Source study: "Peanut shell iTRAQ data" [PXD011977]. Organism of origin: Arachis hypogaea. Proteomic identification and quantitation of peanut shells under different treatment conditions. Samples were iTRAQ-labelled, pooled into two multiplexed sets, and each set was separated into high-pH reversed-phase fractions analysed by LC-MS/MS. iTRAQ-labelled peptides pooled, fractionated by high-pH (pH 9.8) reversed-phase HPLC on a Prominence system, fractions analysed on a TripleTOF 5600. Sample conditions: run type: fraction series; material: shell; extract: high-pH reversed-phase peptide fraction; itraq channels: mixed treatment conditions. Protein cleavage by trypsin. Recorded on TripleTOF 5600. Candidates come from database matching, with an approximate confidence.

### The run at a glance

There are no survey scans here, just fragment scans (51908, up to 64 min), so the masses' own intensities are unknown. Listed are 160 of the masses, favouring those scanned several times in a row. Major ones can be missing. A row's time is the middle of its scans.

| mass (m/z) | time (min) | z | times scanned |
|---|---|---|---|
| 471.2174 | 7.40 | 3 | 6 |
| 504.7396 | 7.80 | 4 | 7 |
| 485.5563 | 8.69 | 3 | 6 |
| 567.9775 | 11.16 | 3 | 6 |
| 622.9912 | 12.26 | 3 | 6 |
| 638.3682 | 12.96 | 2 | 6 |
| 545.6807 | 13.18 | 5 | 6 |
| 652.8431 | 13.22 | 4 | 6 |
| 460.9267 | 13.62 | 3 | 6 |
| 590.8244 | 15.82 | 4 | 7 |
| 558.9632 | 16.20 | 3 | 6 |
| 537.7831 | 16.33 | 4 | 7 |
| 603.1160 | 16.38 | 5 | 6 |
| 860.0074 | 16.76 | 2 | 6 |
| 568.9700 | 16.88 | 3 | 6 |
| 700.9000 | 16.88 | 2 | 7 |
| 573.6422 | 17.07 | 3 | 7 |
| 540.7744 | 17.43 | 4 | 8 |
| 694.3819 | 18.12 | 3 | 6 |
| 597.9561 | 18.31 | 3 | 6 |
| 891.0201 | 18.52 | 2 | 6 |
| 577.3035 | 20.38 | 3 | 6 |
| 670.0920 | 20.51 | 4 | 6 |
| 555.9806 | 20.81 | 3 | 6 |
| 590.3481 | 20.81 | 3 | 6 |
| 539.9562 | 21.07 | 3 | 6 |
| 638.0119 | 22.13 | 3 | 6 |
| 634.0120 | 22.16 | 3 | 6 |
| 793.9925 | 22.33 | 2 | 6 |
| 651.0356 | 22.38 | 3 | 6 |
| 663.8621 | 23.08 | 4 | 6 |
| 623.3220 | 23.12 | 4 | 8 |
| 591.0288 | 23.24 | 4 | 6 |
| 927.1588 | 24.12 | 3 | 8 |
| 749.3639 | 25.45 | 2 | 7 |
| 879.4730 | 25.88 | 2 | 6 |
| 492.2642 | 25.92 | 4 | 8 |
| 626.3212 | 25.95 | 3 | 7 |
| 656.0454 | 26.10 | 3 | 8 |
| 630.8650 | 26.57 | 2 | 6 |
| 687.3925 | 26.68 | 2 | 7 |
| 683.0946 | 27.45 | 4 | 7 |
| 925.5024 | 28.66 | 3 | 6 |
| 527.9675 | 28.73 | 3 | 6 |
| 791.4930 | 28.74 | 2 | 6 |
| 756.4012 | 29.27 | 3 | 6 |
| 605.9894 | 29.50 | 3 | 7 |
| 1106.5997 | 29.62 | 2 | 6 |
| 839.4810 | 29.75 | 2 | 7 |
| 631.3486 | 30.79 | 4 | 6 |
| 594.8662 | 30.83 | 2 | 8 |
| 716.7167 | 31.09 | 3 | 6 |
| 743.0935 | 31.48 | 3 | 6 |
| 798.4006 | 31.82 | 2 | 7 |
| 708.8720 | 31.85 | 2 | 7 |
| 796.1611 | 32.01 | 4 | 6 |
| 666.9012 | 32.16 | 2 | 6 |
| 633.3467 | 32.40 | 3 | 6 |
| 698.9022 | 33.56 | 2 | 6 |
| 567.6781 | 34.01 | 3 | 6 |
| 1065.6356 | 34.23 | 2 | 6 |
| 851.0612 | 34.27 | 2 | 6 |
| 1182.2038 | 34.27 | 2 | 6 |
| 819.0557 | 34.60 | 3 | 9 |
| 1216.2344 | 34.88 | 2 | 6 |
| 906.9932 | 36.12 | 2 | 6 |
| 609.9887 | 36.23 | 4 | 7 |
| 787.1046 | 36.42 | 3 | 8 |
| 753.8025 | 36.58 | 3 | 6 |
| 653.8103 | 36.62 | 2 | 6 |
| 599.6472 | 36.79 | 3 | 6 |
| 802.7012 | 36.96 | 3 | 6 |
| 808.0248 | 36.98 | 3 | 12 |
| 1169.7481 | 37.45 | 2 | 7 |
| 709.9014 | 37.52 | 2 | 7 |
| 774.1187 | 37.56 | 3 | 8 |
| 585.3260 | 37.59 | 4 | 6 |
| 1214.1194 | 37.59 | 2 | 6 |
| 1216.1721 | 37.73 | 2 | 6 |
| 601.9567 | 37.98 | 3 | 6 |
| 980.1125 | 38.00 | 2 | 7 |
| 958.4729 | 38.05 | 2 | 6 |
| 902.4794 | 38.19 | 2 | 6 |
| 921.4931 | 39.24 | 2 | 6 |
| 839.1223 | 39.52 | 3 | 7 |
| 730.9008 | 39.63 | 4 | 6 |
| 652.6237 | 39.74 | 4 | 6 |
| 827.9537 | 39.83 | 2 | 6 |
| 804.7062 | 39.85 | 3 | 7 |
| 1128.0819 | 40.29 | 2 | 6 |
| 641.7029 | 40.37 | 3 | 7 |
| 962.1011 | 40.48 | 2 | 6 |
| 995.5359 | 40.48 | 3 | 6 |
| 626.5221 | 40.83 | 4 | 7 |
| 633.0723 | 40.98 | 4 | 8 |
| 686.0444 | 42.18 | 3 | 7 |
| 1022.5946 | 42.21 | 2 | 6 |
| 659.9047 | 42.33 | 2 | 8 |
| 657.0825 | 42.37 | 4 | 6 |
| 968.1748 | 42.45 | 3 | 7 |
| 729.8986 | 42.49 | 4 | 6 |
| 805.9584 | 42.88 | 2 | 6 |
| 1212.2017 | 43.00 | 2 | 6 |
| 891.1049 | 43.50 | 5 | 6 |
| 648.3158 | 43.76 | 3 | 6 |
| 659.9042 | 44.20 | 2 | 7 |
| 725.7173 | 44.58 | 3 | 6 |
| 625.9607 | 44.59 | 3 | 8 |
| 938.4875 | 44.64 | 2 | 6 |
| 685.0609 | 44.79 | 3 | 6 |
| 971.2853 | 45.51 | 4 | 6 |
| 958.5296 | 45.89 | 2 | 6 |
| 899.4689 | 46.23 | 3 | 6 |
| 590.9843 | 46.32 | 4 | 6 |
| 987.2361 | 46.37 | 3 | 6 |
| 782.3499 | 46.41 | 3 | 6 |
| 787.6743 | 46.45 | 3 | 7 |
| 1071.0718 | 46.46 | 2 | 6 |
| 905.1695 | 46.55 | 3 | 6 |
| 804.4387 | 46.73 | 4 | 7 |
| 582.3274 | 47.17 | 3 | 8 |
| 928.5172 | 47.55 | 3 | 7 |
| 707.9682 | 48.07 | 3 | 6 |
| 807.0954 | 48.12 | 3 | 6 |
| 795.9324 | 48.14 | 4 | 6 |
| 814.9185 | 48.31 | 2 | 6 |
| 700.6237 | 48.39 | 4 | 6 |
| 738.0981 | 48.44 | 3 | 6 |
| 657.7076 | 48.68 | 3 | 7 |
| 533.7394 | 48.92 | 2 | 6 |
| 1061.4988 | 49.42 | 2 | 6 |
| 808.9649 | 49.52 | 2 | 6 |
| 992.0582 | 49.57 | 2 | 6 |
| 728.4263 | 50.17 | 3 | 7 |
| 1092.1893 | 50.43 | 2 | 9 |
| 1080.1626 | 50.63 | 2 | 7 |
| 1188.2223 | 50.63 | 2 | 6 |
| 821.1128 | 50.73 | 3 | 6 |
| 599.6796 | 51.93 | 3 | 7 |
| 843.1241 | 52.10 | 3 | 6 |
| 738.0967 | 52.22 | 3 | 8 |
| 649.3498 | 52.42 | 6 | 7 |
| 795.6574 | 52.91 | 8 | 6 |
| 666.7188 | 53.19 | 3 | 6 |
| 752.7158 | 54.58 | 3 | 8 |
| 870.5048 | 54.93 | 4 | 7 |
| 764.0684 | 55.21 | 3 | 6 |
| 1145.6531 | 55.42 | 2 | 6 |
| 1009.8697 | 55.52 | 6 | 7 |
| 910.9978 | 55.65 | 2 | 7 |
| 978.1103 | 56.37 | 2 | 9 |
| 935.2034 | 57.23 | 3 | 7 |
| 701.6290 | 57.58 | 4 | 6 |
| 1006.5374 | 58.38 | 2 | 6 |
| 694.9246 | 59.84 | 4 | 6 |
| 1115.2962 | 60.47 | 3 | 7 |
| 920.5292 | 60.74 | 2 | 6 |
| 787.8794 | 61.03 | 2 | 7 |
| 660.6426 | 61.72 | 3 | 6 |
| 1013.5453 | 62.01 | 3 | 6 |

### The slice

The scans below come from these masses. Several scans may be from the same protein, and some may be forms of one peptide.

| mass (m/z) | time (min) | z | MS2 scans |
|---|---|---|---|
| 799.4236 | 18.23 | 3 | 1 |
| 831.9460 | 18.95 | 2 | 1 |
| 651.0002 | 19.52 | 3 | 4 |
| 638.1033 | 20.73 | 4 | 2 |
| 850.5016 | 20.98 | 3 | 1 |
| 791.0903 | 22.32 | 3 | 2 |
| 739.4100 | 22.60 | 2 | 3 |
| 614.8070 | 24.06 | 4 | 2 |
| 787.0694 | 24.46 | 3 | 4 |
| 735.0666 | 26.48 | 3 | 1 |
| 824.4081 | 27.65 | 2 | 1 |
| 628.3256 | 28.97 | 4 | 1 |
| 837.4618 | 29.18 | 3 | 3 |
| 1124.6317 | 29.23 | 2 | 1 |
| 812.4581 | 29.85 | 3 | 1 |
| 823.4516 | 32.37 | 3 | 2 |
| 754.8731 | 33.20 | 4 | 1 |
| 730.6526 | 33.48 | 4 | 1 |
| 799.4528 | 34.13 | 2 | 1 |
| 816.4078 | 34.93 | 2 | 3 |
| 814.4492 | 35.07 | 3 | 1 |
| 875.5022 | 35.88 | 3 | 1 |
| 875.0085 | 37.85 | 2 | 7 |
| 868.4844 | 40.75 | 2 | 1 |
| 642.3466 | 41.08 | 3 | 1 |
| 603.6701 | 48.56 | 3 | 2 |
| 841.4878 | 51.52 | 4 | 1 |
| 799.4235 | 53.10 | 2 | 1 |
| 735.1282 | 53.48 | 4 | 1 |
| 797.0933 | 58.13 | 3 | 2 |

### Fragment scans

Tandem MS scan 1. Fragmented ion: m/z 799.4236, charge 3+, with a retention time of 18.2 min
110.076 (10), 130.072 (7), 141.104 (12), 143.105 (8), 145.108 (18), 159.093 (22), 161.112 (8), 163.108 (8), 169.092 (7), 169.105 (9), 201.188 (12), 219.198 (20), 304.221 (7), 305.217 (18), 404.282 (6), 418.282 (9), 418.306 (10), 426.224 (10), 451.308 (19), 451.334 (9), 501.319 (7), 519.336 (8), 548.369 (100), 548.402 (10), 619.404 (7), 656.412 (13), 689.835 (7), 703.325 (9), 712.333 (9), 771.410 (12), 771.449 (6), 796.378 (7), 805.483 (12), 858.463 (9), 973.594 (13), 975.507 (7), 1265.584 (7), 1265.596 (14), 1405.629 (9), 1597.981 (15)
Interpreted peaks:
- immonium W, 159.093
- b2, 519.336
- y2, 548.369
- y3, 619.404
- b3, 656.412
- b10-H2O++, 703.325
- b10++, 712.333
- b12++, 796.378
- y4, 805.483
- b5, 858.463
- y6, 973.594
- b8, 1265.596
- b10-H2O, 1405.629
Matches:
- [iTRAQ8plex]-LTHN[Deamidated]SYEDGTPAWAPK[iTRAQ8plex] | 0.95
From: Dipeptidylpeptidase IV N-terminal domain-containing protein (Ahy_A08g038268, A0A445BT13)

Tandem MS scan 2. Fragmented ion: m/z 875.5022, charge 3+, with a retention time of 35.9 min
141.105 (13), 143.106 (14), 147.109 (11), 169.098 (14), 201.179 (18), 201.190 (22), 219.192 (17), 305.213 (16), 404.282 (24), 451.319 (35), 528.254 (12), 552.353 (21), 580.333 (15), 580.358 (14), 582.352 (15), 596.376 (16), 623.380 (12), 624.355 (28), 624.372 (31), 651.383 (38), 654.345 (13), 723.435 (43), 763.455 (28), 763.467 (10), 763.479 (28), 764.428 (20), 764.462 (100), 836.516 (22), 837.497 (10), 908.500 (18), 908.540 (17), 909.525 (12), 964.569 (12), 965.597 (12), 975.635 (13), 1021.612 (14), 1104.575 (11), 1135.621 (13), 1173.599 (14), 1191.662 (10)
Interpreted peaks:
- tag ion, 305.213
- y1, 451.319
- a3, 552.353
- b3, 580.333
- y2, 582.352
- a4, 623.380
- y8-H2O++, 624.355
- b4, 651.383
- b5, 764.462
- y5, 908.500
- y6, 1021.612
- b9-H2O, 1173.599
Matches:
- [iTRAQ8plex]-AGFAIPDQSPAMIIPTQMK[iTRAQ8plex] | 0.90
From: Actin-related protein 7 (Ahy_A03g015947, A0A445E1N6)

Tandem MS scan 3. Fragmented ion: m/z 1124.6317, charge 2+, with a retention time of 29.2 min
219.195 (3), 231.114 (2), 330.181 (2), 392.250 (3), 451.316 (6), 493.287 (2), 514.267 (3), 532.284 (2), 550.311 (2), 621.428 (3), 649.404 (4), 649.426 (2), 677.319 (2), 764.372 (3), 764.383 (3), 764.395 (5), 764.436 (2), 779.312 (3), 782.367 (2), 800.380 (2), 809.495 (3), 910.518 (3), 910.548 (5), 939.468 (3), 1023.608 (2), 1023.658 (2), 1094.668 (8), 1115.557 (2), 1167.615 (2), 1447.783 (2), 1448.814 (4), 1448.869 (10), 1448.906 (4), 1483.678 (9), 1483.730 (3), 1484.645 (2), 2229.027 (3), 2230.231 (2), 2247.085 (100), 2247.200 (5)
Interpreted peaks:
- b2-H2O, 231.114
- b3-H2O, 330.181
- y1, 451.316
- y3, 621.428
- b7-H2O, 782.367
- b7, 800.380
- y5, 809.495
- y6, 910.548
- y8, 1094.668
- y12, 1448.869
Matches:
- FTVTTYSPTGVAITSTGIK[iTRAQ8plex] | 0.90
From: Mitochondrial outer membrane protein porin (Ahy_B10g105436, A0A444X7Z4)

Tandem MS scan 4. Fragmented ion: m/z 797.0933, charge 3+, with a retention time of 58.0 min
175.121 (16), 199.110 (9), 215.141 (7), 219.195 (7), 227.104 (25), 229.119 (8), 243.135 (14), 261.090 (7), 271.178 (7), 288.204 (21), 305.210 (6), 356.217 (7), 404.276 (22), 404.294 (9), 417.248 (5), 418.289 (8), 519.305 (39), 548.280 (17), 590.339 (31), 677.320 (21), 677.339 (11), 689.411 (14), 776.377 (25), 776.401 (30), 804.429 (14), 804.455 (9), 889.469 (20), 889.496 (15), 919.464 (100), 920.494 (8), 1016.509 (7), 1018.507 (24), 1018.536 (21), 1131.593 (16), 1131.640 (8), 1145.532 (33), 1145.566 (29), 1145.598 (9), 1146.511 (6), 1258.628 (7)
Interpreted peaks:
- y1, 175.121
- internal EM, 261.090
- y2-NH3, 271.178
- y2, 288.204
- tag ion, 305.210
- internal ELL, 356.217
- b1, 404.276
- y3, 417.248
- b2, 519.305
- y4, 548.280
- b3, 590.339
- y5, 677.320
- b4, 689.411
- y6, 776.401
- b5, 804.429
- y7, 889.469
- b6, 919.464
- b7, 1016.509
- y8, 1018.536
- y9, 1131.593
- b8, 1145.566
- b9, 1258.628
Matches:
- [iTRAQ8plex]-VDAVDDPELLELVEMELR | 0.99
From: Elongation factor Tu (Ahy_B06g080075, A0A444YGW9)

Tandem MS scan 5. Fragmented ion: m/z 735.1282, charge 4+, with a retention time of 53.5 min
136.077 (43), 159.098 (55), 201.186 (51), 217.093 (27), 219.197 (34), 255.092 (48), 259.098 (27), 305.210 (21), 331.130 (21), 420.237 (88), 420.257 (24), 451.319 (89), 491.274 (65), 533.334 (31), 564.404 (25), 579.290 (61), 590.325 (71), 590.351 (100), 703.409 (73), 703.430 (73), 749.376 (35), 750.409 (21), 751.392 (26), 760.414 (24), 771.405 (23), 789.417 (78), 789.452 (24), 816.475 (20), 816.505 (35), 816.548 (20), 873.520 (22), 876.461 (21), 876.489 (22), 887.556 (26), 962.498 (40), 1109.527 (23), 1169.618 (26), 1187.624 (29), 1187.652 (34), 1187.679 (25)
Interpreted peaks:
- immonium Y, 136.077
- b1, 420.237
- b2, 491.274
- y5, 579.290
- b3, 590.351
- b4, 703.430
- y7-H2O, 771.405
- y7, 789.417
- b5, 816.505
- y8, 876.461
- b6, 887.556
- y20-NH3++, 1109.527
- y11-H2O, 1169.618
- y11, 1187.652
Matches:
- [iTRAQ8plex]-DAVLLASQDMSEWPTLSPLPSYGR | 0.90
From: Rhamnogalacturonase A/B/Epimerase-like pectate lyase domain-containing protein (Ahy_A04g018112, A0A445DCW4)

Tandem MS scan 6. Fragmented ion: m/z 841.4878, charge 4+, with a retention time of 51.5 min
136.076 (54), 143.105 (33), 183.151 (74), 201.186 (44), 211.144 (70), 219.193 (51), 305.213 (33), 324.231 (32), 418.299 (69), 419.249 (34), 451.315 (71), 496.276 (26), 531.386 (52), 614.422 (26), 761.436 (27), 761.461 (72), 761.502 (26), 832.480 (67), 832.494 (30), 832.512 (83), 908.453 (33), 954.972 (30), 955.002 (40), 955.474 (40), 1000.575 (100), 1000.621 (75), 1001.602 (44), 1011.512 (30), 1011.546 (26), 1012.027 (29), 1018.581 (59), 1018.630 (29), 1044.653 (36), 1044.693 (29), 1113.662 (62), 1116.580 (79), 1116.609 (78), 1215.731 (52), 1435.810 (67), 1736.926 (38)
Interpreted peaks:
- immonium Y, 136.076
- tag ion, 305.213
- internal IPI, 324.231
- b1, 418.299
- internal PIIGD, 496.276
- b2, 531.386
- b3-H2O, 614.422
- b4, 761.461
- b5, 832.512
- y15++, 955.002
- b7-H2O, 1000.621
- y16++, 1011.546
- b7, 1018.630
- y6, 1044.693
- b8-H2O, 1113.662
- y18++, 1116.609
- y8, 1215.731
- y10, 1435.810
- y13, 1736.926
Matches:
- [iTRAQ8plex]-LLTEAVSIPIIGDADN[Deamidated]GYGNPINLK[iTRAQ8plex]R | 0.70
- [iTRAQ8plex]-LLTEAVSIPIIGDADNGYGN[Deamidated]PINLK[iTRAQ8plex]R | 0.15
From: Uncharacterized protein (Ahy_A04g017068, A0A445D9V5)

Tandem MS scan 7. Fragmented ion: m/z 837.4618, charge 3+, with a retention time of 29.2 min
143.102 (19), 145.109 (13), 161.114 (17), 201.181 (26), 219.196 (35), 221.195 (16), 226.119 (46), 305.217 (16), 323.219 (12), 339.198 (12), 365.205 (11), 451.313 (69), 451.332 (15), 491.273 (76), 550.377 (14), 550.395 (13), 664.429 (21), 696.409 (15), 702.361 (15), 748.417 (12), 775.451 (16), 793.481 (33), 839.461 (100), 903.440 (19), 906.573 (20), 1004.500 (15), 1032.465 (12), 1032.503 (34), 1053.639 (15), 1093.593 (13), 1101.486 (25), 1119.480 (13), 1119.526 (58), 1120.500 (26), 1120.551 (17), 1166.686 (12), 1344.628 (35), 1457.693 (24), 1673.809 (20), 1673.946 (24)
Interpreted peaks:
- internal PQ, 226.119
- y1, 451.313
- b2, 491.273
- y2, 550.395
- y3, 664.429
- y9++, 696.409
- b4, 702.361
- y4-H2O, 775.451
- y4, 793.481
- b6, 903.440
- y5, 906.573
- b7, 1032.503
- y6, 1053.639
- b8, 1119.526
- y7, 1166.686
- b10, 1344.628
- b11, 1457.693
Matches:
- [iTRAQ8plex]-GEPNSNESPQLFLENVK[iTRAQ8plex] | 0.99
From: a variant or close relative of Dipeptidylpeptidase IV N-terminal domain-containing protein (Ahy_A08g038268, A0A445BT13)

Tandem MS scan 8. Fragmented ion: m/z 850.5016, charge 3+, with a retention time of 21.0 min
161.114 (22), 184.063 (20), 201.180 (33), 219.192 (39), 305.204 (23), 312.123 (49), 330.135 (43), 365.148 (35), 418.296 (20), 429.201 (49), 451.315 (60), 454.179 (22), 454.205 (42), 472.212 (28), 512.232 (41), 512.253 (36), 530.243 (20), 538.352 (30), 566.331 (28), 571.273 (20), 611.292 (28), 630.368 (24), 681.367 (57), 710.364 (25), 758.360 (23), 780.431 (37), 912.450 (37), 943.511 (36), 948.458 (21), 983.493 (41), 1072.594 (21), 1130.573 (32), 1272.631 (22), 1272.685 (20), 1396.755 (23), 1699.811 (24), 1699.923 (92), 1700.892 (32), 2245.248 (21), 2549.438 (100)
Interpreted peaks:
- b1, 418.296
- y5, 710.364
- y7, 948.458
- prec, 2549.438
Matches:
- [iTRAQ8plex]-IK[iTRAQ8plex]PAVNQIETHPYFQR | 0.60
From: NADP-dependent oxidoreductase domain-containing protein (Ahy_B03g068028, A0A445A8S3), if the peptide is right

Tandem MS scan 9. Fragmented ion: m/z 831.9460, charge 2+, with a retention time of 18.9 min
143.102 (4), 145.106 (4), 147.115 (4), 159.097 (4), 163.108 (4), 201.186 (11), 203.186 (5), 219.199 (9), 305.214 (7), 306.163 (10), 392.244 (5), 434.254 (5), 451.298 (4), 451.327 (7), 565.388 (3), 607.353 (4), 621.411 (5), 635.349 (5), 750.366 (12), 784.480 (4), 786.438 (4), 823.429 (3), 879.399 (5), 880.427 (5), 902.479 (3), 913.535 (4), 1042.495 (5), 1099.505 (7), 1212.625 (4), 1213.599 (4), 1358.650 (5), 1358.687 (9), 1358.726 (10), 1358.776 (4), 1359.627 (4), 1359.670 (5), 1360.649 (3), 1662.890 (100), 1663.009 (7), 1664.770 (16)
Interpreted peaks:
- tag ion, 305.214
- b1, 392.244
- y1, 451.327
- a3, 607.353
- b3, 635.349
- b4, 750.366
- y4, 784.480
- prec-NH3++, 823.429
- b5, 879.399
- y5, 913.535
- b6, 1042.495
- b7, 1099.505
Matches:
- [iTRAQ8plex]-SGWDEYGIK[iTRAQ8plex] | 0.99
From: Rhamnogalacturonase A/B/Epimerase-like pectate lyase domain-containing protein (Ahy_A04g018112, A0A445DCW4)

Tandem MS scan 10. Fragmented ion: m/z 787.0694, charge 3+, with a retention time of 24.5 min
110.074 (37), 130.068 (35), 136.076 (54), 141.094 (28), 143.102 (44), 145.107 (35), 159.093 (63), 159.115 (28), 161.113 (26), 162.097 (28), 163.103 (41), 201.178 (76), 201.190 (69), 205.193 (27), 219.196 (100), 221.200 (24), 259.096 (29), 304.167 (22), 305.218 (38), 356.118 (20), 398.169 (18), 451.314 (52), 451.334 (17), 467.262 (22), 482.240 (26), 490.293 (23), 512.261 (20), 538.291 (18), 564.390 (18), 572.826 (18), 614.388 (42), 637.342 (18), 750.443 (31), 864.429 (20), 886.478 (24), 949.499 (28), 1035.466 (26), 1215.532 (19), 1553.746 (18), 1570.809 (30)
Interpreted peaks:
- immonium Y, 136.076
- immonium W, 159.093
- b4++, 572.826
- b5++, 637.342
- b9++, 886.478
- y9, 1215.532
Matches:
- [iTRAQ8plex]-K[iTRAQ8plex]YEDEIRNDYWGY | 0.90
From: ATP synthase subunit d, mitochondrial (Ahy_A09g041504, A0A444XT34)

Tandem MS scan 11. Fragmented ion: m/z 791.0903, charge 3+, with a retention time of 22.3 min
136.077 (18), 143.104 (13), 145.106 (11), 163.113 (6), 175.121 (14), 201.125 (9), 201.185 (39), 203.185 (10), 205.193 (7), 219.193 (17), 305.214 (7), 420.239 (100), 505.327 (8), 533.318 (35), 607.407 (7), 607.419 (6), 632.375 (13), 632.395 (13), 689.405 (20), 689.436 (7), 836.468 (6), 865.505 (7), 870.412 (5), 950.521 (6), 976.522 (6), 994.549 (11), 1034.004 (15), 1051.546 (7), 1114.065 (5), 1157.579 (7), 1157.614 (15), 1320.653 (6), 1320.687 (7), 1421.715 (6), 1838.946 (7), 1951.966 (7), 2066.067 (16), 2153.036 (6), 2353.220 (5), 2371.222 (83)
Interpreted peaks:
- immonium Y, 136.077
- y1, 175.121
- tag ion, 305.214
- b1, 420.239
- a2, 505.327
- b2, 533.318
- y2, 607.419
- b3, 632.395
- b4, 689.405
- b5, 836.468
- y4, 865.505
- b6, 950.521
- y13++, 976.522
- y5, 994.549
- y6, 1157.614
- y7, 1320.687
- y8, 1421.715
- y12, 1838.946
Matches:
- [iTRAQ8plex]-DIVGFNTYYEEEK[iTRAQ8plex]R | 0.99
From: Uncharacterized protein (Ahy_A04g017068, A0A445D9V5)

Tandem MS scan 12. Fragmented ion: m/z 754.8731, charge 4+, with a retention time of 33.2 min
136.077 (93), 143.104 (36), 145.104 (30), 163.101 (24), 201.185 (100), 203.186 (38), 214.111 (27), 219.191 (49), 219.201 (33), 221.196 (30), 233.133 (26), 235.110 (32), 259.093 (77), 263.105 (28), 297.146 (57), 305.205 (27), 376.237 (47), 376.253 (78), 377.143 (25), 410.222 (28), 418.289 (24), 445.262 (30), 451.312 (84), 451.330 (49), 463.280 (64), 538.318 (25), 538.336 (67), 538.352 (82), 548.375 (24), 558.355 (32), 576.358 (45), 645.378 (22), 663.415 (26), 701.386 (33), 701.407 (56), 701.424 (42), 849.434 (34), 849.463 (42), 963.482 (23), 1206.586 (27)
Interpreted peaks:
- immonium Y, 136.077
- b1, 376.253
- internal DFN, 377.143
- y1, 451.312
- b2, 463.280
- y2, 538.352
- a3, 548.375
- b3-H2O, 558.355
- b3, 576.358
- b4-H2O, 645.378
- y3, 701.407
- b6, 849.463
- b9, 1206.586
Matches:
- [iTRAQ8plex]-ASISADNQDFNDFSDVDGLYSK[iTRAQ8plex] | 0.90
From: Lipoxygenase (Ahy_A09g045390, A0A445BMA0)

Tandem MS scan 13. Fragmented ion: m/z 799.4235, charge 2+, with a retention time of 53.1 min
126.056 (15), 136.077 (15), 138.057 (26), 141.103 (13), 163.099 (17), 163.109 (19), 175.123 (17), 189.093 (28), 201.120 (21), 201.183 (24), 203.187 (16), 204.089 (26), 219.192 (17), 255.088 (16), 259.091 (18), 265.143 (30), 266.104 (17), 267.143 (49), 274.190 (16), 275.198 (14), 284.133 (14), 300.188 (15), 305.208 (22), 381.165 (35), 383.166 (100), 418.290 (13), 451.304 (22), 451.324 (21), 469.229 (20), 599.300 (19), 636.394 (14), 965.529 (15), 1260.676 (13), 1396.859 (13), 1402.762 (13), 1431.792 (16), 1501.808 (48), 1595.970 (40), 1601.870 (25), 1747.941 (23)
Interpreted peaks: nothing assigned
Matches: unassigned

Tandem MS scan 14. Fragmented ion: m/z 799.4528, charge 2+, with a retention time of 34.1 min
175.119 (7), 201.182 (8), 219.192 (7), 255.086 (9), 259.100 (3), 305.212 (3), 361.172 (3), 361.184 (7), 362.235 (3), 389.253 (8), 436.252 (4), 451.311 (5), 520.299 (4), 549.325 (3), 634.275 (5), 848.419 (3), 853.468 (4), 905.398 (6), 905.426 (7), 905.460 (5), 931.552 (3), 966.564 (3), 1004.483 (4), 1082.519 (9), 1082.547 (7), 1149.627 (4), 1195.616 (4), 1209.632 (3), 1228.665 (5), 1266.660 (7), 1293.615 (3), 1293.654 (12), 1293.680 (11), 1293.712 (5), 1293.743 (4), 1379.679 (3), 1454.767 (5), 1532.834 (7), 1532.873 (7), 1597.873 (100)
Interpreted peaks:
- y1, 175.119
- tag ion, 305.212
- b1, 362.235
- y3, 389.253
- b3, 520.299
- b6, 853.468
- b7, 966.564
- y10, 1149.627
- b9, 1209.632
- b10-NH3, 1293.654
Matches:
- [iTRAQ8plex]-GSAFSVIQDTLR | 0.99
From: NAB domain-containing protein (Ahy_B03g064376, A0A444ZZG5)

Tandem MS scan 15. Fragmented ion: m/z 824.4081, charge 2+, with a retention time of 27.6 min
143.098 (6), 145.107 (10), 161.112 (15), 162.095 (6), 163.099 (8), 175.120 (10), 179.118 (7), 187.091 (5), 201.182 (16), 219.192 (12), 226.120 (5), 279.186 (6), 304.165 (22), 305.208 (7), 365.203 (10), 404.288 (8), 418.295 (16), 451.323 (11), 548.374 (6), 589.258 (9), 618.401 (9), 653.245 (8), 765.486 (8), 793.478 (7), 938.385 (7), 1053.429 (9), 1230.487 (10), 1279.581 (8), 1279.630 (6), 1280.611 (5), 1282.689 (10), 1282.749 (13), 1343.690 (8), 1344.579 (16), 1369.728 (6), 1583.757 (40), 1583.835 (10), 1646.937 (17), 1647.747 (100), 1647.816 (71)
Interpreted peaks:
- y1, 175.120
- y2, 304.165
- b1, 418.295
- y5-CH4SO, 589.258
- a3, 618.401
- y5, 653.245
- b4, 793.478
- y8-CH4SO, 938.385
- y10, 1230.487
Matches:
- [iTRAQ8plex]-LLDFSDSM[Oxidation]DER | 0.90
From: Uncharacterized protein (Ahy_A04g017068, A0A445D9V5)

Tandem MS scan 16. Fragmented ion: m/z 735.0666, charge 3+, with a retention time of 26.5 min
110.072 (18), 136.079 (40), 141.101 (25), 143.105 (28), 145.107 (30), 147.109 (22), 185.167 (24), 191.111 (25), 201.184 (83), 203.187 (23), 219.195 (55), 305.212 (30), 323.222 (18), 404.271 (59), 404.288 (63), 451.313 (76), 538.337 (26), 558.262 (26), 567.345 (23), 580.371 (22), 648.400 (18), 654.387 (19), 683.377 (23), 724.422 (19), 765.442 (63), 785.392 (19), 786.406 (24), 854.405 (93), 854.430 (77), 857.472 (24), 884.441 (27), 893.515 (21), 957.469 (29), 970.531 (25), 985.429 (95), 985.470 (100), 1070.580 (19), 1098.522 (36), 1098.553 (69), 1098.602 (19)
Interpreted peaks:
- immonium Y, 136.079
- b1, 404.288
- y1, 451.313
- b2, 567.345
- y2, 580.371
- a3, 654.387
- y4, 765.442
- b5, 854.430
- y5, 893.515
- a6, 957.469
- b6, 985.470
- b7, 1098.553
Matches:
- [iTRAQ8plex]-VYDGDMIVLQGQEK[iTRAQ8plex] | 0.99
From: Rieske domain-containing protein (Ahy_A03g016971, A0A445E4W2)

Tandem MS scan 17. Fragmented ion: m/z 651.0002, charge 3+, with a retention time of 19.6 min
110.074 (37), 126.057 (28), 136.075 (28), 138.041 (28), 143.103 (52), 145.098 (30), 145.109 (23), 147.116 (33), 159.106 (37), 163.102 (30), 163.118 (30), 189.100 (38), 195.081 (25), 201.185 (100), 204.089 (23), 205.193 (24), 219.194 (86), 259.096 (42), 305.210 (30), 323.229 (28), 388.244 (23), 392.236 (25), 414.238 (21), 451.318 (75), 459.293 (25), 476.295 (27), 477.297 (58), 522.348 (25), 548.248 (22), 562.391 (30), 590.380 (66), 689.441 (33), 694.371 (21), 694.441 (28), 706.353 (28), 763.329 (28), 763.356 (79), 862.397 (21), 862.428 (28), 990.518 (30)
Interpreted peaks:
- tag ion, 305.210
- b2-H2O, 459.293
- b2, 477.297
- a3, 562.391
- b3, 590.380
- b4, 689.441
- y7, 763.356
- y8, 862.428
Matches:
- [iTRAQ8plex]-TAIVEGDVVGGTC[Carbamidomethyl]VNR | 0.90
From: dihydrolipoyl dehydrogenase (Ahy_B01g055548, A0A445AWI7)

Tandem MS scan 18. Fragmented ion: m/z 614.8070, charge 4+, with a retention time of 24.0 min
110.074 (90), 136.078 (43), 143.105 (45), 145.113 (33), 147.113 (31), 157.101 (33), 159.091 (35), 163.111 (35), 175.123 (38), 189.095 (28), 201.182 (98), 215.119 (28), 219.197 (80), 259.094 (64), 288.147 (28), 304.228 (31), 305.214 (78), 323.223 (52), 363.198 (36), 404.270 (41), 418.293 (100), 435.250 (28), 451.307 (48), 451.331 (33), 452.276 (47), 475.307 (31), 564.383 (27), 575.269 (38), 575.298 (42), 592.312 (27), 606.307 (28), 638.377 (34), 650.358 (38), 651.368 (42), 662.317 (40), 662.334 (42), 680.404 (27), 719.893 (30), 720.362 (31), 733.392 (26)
Interpreted peaks:
- immonium H, 110.074
- y5++, 288.147
- tag ion, 305.214
- y3, 363.198
- b1, 452.276
- y5, 575.269
- b3, 638.377
- y6, 662.317
Matches:
- [iTRAQ8plex]-FVSPNSHHLNPFLSPDSTR | 0.90
From: Dipeptidylpeptidase IV N-terminal domain-containing protein (Ahy_A08g038268, A0A445BT13)

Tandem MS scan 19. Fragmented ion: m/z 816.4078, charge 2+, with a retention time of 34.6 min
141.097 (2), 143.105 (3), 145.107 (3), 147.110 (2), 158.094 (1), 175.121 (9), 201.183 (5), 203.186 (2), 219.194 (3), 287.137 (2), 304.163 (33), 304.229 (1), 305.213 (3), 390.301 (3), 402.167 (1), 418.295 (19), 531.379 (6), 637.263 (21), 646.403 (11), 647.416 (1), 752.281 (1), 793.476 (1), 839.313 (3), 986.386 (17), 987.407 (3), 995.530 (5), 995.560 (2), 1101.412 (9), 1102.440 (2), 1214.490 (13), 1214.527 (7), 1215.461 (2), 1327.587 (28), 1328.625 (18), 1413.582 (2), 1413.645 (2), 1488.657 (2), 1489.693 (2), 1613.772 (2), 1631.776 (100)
Against scan 15, this peptide measures about 16.00 Da lighter. The peaks in common include that scan's b1, b4, y1 and y2. Moved by the same mass: that scan's y10 to 1214.490.
Interpreted peaks:
- y1-NH3, 158.094
- y1, 175.121
- y2-NH3, 287.137
- y2, 304.163
- tag ion, 305.213
- a1, 390.301
- y3-NH3, 402.167
- b1, 418.295
- b2, 531.379
- y5, 637.263
- b3, 646.403
- y6, 752.281
- b4, 793.476
- y7, 839.313
- y8, 986.386
- b6, 995.530
- y9, 1101.412
- y10, 1214.490
- b9, 1328.625
- prec, 1631.776
Matches:
- [iTRAQ8plex]-LLDFSDSMDER | 0.99
From: Uncharacterized protein (Ahy_A04g017068, A0A445D9V5)

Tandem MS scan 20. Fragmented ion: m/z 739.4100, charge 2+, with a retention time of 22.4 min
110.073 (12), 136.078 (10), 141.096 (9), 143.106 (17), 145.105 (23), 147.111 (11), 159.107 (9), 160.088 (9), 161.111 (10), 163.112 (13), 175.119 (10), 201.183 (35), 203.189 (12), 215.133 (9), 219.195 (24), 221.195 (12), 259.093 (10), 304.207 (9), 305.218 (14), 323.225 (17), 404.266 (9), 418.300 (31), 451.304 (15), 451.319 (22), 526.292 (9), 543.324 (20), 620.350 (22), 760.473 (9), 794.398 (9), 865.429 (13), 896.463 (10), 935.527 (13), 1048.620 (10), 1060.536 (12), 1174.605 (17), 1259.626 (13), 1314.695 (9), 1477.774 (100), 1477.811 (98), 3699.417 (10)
Interpreted peaks:
- b1, 418.300
- y1, 451.319
- b3, 620.350
- b5, 896.463
- y6, 1060.536
- prec, 1477.811
Matches:
- [iTRAQ8plex]-ISDFEMK[iTRAQ8plex] | 0.40
From: DNA sliding clamp PCNA (Ahy_A06g026732, A0A445CLH1), if the peptide is right

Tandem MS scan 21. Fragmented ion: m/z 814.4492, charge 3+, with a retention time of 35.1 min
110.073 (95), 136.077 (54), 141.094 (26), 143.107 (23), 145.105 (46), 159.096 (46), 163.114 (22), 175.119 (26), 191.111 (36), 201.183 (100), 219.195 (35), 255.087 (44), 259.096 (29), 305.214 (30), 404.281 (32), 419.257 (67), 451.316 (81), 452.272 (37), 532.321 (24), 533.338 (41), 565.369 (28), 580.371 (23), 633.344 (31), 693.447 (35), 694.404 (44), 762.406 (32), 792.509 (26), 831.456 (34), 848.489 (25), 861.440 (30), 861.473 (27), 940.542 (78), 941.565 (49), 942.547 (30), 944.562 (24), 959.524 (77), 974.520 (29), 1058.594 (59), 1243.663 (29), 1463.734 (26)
Interpreted peaks:
- immonium H, 110.073
- immonium Y, 136.077
- tag ion, 305.214
- y1, 451.316
- b2, 565.369
- y2, 580.371
- y3, 693.447
- b3, 694.404
- y4, 792.509
- b4, 831.456
- b5, 959.524
- b6, 1058.594
- b8, 1243.663
- b10, 1463.734
Matches:
- [iTRAQ8plex]-FLEHQVANYGWVIEK[iTRAQ8plex] | 0.99
From: Eukaryotic translation initiation factor 3 subunit K (Ahy_A01g001759, A0A445EPC0)

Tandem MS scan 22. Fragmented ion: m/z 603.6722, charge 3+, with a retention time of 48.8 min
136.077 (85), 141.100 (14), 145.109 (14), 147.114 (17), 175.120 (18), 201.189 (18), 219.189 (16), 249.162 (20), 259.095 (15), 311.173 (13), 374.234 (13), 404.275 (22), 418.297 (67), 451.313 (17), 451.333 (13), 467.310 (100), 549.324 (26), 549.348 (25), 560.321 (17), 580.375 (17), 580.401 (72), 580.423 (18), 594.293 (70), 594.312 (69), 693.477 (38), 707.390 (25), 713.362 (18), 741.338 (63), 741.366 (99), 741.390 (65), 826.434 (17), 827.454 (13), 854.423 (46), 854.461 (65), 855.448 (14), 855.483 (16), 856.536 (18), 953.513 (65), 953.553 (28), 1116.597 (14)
Interpreted peaks:
- y1, 175.120
- b1, 418.297
- b2, 549.348
- y5, 560.321
- y6, 707.390
Matches:
- [iTRAQ8plex]-LMPIEDVFSIQGR | 0.70
From: Elongation factor Tu (Ahy_B06g080075, A0A444YGW9), if the peptide is right

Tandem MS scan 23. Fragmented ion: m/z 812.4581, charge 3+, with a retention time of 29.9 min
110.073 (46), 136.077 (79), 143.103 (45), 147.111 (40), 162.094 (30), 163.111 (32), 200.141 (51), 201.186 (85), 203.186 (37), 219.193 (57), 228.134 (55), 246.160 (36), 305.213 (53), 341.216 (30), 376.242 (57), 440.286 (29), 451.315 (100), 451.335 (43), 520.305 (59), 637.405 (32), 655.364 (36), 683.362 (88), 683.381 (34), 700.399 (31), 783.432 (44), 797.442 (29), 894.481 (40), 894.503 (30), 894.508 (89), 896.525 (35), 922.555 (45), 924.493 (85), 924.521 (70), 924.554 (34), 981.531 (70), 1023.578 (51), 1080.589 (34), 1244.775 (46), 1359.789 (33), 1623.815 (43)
Interpreted peaks:
- immonium Y, 136.077
- tag ion, 305.213
- internal QIV, 341.216
- y1, 451.315
- b3, 520.305
- b4, 683.362
- y4, 797.442
- y5, 894.503
- b6, 924.521
- y6, 981.531
- b7, 1023.578
- b8, 1080.589
Matches:
- [iTRAQ8plex]-ASGYQIVGFQVSPC[Carbamidomethyl]SVK[iTRAQ8plex] | 0.99
From: Transmembrane 9 superfamily member (Ahy_A03g015095, A0A445DZP6)

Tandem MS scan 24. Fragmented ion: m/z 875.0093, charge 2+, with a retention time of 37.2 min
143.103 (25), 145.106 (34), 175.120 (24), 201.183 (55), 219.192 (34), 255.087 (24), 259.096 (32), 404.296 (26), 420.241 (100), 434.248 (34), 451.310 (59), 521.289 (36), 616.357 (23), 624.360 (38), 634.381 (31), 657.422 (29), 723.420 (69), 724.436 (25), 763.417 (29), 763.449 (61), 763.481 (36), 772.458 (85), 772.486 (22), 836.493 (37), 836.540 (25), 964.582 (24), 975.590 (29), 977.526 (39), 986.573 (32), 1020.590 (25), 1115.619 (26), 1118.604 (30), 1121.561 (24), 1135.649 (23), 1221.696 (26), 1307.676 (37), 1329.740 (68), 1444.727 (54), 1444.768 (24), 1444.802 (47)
Interpreted peaks:
- y1, 175.120
- b1, 420.241
- b2, 521.289
- b3-H2O, 616.357
- b3, 634.381
- b4, 763.417
- y8, 772.458
- b6, 977.526
- y10, 986.573
- y11, 1115.619
- y13, 1329.740
Matches:
- [iTRAQ8plex]-DTLEVDAALIATGR | 0.90
From: dihydrolipoyl dehydrogenase (Ahy_B01g055548, A0A445AWI7)

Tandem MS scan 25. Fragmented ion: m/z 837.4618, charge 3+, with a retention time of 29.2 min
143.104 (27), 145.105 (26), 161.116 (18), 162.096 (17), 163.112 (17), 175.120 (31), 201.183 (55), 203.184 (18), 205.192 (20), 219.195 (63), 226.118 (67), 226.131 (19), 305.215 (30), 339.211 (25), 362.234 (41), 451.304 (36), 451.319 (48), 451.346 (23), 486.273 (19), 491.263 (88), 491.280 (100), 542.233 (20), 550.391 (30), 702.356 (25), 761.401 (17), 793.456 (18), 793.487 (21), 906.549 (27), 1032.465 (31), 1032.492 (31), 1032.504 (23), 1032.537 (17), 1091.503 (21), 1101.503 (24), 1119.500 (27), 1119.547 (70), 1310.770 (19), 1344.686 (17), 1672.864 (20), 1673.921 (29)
Same precursor as scan 7 and at about the same time. Shared peaks include that scan's b2, b7, y1, y2 and y4.
Interpreted peaks:
- tag ion, 305.215
- b1, 362.234
- y1, 451.319
- internal PQLF, 486.273
- b2, 491.280
- y2, 550.391
- y4, 793.487
- y5, 906.549
- b7, 1032.492
- b8-H2O, 1101.503
- b8, 1119.500
Matches:
- [iTRAQ8plex]-GEPNSNESPQLFLENVK[iTRAQ8plex] | 0.99
From: a variant or close relative of Dipeptidylpeptidase IV N-terminal domain-containing protein (Ahy_A08g038268, A0A445BT13)

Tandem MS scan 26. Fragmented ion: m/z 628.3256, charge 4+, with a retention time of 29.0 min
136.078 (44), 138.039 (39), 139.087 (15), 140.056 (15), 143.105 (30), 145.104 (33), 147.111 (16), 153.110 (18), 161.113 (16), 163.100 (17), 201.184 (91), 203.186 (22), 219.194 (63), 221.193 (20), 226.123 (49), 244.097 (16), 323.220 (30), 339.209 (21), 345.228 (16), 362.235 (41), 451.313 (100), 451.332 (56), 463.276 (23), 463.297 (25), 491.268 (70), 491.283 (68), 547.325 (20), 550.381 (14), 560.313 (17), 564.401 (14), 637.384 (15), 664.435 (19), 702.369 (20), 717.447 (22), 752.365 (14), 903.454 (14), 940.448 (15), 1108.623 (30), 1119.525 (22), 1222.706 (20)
The same neutral mass as scan 7, at another charge and at about the same time. The peaks in common include scan 7's b2, b4, b6, b8, y1 and y3.
Interpreted peaks:
- b1, 362.235
- y1, 451.313
- a2, 463.276
- b2, 491.283
- y2, 550.381
- y3, 664.435
- b4, 702.369
- b6, 903.454
- b8, 1119.525
Matches:
- [iTRAQ8plex]-GEPNSNESPQLFLENVK[iTRAQ8plex] | 0.99
From: a variant or close relative of Dipeptidylpeptidase IV N-terminal domain-containing protein (Ahy_A08g038268, A0A445BT13)

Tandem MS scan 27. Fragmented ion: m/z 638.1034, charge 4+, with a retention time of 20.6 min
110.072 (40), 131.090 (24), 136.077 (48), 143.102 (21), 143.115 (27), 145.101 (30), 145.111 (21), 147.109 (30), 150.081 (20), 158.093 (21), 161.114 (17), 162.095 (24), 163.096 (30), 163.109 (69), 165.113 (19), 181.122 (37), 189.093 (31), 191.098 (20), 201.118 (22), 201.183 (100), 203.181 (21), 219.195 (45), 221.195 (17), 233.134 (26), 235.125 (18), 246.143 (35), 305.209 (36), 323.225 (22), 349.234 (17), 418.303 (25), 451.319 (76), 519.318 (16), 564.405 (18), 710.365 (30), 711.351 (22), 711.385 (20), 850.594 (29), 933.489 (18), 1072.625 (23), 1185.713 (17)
Interpreted peaks:
- immonium H, 110.072
- immonium Y, 136.077
- y1-NH3, 158.093
- b1, 418.303
- y5, 710.365
- y15+++, 711.385
- b2, 850.594
Matches:
- [iTRAQ8plex]-IK[iTRAQ8plex]PAVNQIETHPYFQR | 0.60
From: NADP-dependent oxidoreductase domain-containing protein (Ahy_B03g068028, A0A445A8S3), if the peptide is right

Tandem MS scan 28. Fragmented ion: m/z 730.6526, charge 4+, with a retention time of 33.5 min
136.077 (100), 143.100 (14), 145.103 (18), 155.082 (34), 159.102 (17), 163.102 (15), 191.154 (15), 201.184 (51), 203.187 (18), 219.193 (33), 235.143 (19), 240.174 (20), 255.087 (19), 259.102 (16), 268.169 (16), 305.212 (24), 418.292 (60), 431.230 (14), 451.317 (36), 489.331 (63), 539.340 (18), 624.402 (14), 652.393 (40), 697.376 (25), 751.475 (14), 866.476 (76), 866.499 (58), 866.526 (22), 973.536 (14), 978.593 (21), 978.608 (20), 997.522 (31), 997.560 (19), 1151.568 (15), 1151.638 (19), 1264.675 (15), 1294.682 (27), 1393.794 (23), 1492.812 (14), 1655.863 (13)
Interpreted peaks:
- immonium Y, 136.077
- internal PG, 155.082
- internal GSN, 259.102
- tag ion, 305.212
- b1, 418.292
- y1, 451.317
- b2, 489.331
- a3, 624.402
- b3, 652.393
- y10++, 697.376
- b4, 751.475
- b5, 866.499
- y6, 978.593
- b6, 997.522
- b9, 1264.675
- y9, 1294.682
- y10, 1393.794
- y11, 1492.812
- y12, 1655.863
Matches:
- [iTRAQ8plex]-IAYVDMPGIYVVNSDGSNLRK[iTRAQ8plex] | 0.99
From: Dipeptidylpeptidase IV N-terminal domain-containing protein (Ahy_A08g038268, A0A445BT13)

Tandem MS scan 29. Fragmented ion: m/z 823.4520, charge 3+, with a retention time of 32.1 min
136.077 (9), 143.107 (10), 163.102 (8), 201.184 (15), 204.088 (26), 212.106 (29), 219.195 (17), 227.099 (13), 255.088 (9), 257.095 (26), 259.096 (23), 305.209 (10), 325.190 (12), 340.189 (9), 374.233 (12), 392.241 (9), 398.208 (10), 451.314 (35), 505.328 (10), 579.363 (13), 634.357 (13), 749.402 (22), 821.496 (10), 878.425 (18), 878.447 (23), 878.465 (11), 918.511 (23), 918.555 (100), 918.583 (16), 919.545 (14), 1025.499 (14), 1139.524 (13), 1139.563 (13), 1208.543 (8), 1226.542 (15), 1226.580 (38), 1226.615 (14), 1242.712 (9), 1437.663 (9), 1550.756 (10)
Interpreted peaks:
- tag ion, 305.209
- b1, 392.241
- y1, 451.314
- b2, 505.328
- y2, 579.363
- b3, 634.357
- b4, 749.402
- y4, 821.496
- b5, 878.447
- y5, 918.555
- b6, 1025.499
- b7, 1139.563
- b8, 1226.580
- y8, 1242.712
- b10, 1437.663
- b11, 1550.756
Matches:
- [iTRAQ8plex]-SIEDEFNSPNLPELQK[iTRAQ8plex] | 0.99
From: a variant or close relative of NEDD8-activating enzyme E1 regulatory subunit (Ahy_B03g067133, A0A445A5W6)

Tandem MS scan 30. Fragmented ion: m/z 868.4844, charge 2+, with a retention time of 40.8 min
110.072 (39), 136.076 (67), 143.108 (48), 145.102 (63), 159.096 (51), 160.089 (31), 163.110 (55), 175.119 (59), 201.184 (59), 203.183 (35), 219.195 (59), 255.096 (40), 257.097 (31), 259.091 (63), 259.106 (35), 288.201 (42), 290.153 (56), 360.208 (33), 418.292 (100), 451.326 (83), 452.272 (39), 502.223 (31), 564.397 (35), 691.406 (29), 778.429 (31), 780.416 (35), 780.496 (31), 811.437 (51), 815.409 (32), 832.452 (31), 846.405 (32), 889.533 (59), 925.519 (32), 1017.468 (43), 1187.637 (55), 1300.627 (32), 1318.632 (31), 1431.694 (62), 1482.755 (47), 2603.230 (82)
Interpreted peaks:
- y1, 175.119
- b1, 418.292
- b5, 778.429
- y7, 811.437
- b6, 925.519
- y12-H2O, 1300.627
- y12, 1318.632
Matches:
- [iTRAQ8plex]-IMSAAFPPLVDDR | 0.90
From: Uncharacterized protein (Ahy_B04g073149, A0A444ZPP7)

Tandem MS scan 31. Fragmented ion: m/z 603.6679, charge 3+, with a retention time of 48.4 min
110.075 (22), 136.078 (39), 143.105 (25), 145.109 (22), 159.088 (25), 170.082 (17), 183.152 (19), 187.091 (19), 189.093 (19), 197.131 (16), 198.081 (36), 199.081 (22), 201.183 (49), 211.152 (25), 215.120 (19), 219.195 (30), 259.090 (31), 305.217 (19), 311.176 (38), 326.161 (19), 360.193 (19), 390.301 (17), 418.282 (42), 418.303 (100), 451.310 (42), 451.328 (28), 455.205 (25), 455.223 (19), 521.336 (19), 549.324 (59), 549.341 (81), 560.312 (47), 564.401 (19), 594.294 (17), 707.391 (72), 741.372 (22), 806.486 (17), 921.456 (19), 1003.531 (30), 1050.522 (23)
Interpreted peaks:
- y3, 360.193
- a1, 390.301
- b1, 418.303
- a2, 521.336
- b2, 549.341
- y5, 560.312
- y6, 707.391
- b6, 1003.531
- y9, 1050.522
Matches:
- [iTRAQ8plex]-LMPIEDVFSIQGR | 0.99
From: Elongation factor Tu (Ahy_B06g080075, A0A444YGW9)

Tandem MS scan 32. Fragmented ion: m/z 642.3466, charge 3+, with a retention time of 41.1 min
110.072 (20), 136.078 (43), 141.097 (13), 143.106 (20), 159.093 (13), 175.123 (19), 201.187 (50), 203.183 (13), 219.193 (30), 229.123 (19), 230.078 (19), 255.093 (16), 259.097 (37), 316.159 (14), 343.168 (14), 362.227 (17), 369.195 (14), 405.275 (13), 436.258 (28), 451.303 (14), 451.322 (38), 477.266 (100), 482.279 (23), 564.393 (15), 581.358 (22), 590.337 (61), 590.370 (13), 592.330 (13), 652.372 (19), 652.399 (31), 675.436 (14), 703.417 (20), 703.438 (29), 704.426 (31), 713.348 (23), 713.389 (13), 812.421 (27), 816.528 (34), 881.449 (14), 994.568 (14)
Interpreted peaks:
- immonium Y, 136.078
- b1, 436.258
- y1, 451.322
- y2, 564.393
- b4, 713.348
- b5, 812.421
- b6-H2O, 881.449
Matches:
- [iTRAQ8plex]-MYGGVSLDSFLK[iTRAQ8plex] | 0.90
From: Histidinol dehydrogenase, chloroplastic (Ahy_Scaffold6g107860, A0A444WPM8)

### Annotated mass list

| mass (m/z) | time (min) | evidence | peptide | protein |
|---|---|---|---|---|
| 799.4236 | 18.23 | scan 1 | [iTRAQ8plex]-LTHN[Deamidated]SYEDGTPAWAPK[iTRAQ8plex] | Dipeptidylpeptidase IV N-terminal domain-containing protein (A0A445BT13) |
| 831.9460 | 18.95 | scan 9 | [iTRAQ8plex]-SGWDEYGIK[iTRAQ8plex] | Rhamnogalacturonase A/B/Epimerase-like pectate lyase domain-containing protein (A0A445DCW4) |
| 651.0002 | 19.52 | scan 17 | [iTRAQ8plex]-TAIVEGDVVGGTC[Carbamidomethyl]VNR | dihydrolipoyl dehydrogenase (A0A445AWI7) |
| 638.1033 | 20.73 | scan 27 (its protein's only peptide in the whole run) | [iTRAQ8plex]-IK[iTRAQ8plex]PAVNQIETHPYFQR (uncertain) | NADP-dependent oxidoreductase domain-containing protein (A0A445A8S3), if the peptide is right (rests on one peptide) |
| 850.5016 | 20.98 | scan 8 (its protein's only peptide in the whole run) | [iTRAQ8plex]-IK[iTRAQ8plex]PAVNQIETHPYFQR (uncertain) | NADP-dependent oxidoreductase domain-containing protein (A0A445A8S3), if the peptide is right (rests on one peptide) |
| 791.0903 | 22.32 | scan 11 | [iTRAQ8plex]-DIVGFNTYYEEEK[iTRAQ8plex]R | Uncharacterized protein (A0A445D9V5) |
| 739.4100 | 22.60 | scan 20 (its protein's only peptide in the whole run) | [iTRAQ8plex]-ISDFEMK[iTRAQ8plex] (only a guess) | DNA sliding clamp PCNA (A0A445CLH1), if the peptide is right (rests on one peptide) |
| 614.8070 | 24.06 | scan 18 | [iTRAQ8plex]-FVSPNSHHLNPFLSPDSTR | Dipeptidylpeptidase IV N-terminal domain-containing protein (A0A445BT13) |
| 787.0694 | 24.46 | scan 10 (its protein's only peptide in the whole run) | [iTRAQ8plex]-K[iTRAQ8plex]YEDEIRNDYWGY | ATP synthase subunit d, mitochondrial (A0A444XT34) (rests on one peptide) |
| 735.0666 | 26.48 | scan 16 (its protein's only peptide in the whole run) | [iTRAQ8plex]-VYDGDMIVLQGQEK[iTRAQ8plex] | Rieske domain-containing protein (A0A445E4W2) (rests on one peptide) |
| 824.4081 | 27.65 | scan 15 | [iTRAQ8plex]-LLDFSDSM[Oxidation]DER | Uncharacterized protein (A0A445D9V5) |
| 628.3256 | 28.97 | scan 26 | [iTRAQ8plex]-GEPNSNESPQLFLENVK[iTRAQ8plex] | a variant or close relative of Dipeptidylpeptidase IV N-terminal domain-containing protein (A0A445BT13) |
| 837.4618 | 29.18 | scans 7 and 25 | [iTRAQ8plex]-GEPNSNESPQLFLENVK[iTRAQ8plex] | a variant or close relative of Dipeptidylpeptidase IV N-terminal domain-containing protein (A0A445BT13) |
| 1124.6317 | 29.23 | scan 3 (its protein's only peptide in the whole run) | FTVTTYSPTGVAITSTGIK[iTRAQ8plex] | Mitochondrial outer membrane protein porin (A0A444X7Z4) (rests on one peptide) |
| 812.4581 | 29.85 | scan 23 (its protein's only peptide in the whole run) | [iTRAQ8plex]-ASGYQIVGFQVSPC[Carbamidomethyl]SVK[iTRAQ8plex] | Transmembrane 9 superfamily member (A0A445DZP6) (rests on one peptide) |
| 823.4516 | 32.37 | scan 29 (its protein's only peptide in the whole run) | [iTRAQ8plex]-SIEDEFNSPNLPELQK[iTRAQ8plex] | a variant or close relative of NEDD8-activating enzyme E1 regulatory subunit (A0A445A5W6) (rests on one peptide) |
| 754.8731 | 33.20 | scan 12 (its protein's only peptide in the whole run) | [iTRAQ8plex]-ASISADNQDFNDFSDVDGLYSK[iTRAQ8plex] | Lipoxygenase (A0A445BMA0) (rests on one peptide) |
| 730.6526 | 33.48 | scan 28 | [iTRAQ8plex]-IAYVDMPGIYVVNSDGSNLRK[iTRAQ8plex] | Dipeptidylpeptidase IV N-terminal domain-containing protein (A0A445BT13) |
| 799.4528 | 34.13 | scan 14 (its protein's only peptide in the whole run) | [iTRAQ8plex]-GSAFSVIQDTLR | NAB domain-containing protein (A0A444ZZG5) (rests on one peptide) |
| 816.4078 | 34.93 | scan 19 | [iTRAQ8plex]-LLDFSDSMDER | Uncharacterized protein (A0A445D9V5) |
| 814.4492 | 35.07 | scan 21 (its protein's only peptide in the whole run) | [iTRAQ8plex]-FLEHQVANYGWVIEK[iTRAQ8plex] | Eukaryotic translation initiation factor 3 subunit K (A0A445EPC0) (rests on one peptide) |
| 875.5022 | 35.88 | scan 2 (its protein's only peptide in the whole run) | [iTRAQ8plex]-AGFAIPDQSPAMIIPTQMK[iTRAQ8plex] | Actin-related protein 7 (A0A445E1N6) (rests on one peptide) |
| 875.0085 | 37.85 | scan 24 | [iTRAQ8plex]-DTLEVDAALIATGR | dihydrolipoyl dehydrogenase (A0A445AWI7) |
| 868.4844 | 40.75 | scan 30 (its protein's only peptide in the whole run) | [iTRAQ8plex]-IMSAAFPPLVDDR | Uncharacterized protein (A0A444ZPP7) (rests on one peptide) |
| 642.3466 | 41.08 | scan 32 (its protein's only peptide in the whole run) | [iTRAQ8plex]-MYGGVSLDSFLK[iTRAQ8plex] | Histidinol dehydrogenase, chloroplastic (A0A444WPM8) (rests on one peptide) |
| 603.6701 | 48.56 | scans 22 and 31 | [iTRAQ8plex]-LMPIEDVFSIQGR | Elongation factor Tu (A0A444YGW9) |
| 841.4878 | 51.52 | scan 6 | [iTRAQ8plex]-LLTEAVSIPIIGDADN[Deamidated]GYGNPINLK[iTRAQ8plex]R (uncertain) | Uncharacterized protein (A0A445D9V5) |
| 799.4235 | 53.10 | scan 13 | unknown | - |
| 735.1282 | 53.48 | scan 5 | [iTRAQ8plex]-DAVLLASQDMSEWPTLSPLPSYGR | Rhamnogalacturonase A/B/Epimerase-like pectate lyase domain-containing protein (A0A445DCW4) |
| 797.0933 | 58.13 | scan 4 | [iTRAQ8plex]-VDAVDDPELLELVEMELR | Elongation factor Tu (A0A444YGW9) |

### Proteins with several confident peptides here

- Scans 1, 7, 18, 25, 26 and 28: 4 peptides of Dipeptidylpeptidase IV N-terminal domain-containing protein (Ahy_A08g038268, A0A445BT13) or of its close relatives.
- Scans 4 and 31: 2 peptides of Elongation factor Tu (Ahy_B06g080075, A0A444YGW9). These scans cover residues 194-211 and 270-282 of its 454 residues. Scan 22 may belong here too.
- Scans 5 and 9: 2 peptides of Rhamnogalacturonase A/B/Epimerase-like pectate lyase domain-containing protein (Ahy_A04g018112, A0A445DCW4). These scans cover residues 117-140 and 270-278 of its 482 residues.
- Scans 6, 11, 15 and 19: 3 peptides of Uncharacterized protein (Ahy_A04g017068, A0A445D9V5). These scans cover residues 154-179, 357-370 and 425-435 of its 446 residues.
- Scans 17 and 24: 2 peptides of dihydrolipoyl dehydrogenase (Ahy_B01g055548, A0A445AWI7). These scans cover residues 109-124 and 387-400 of its 652 residues.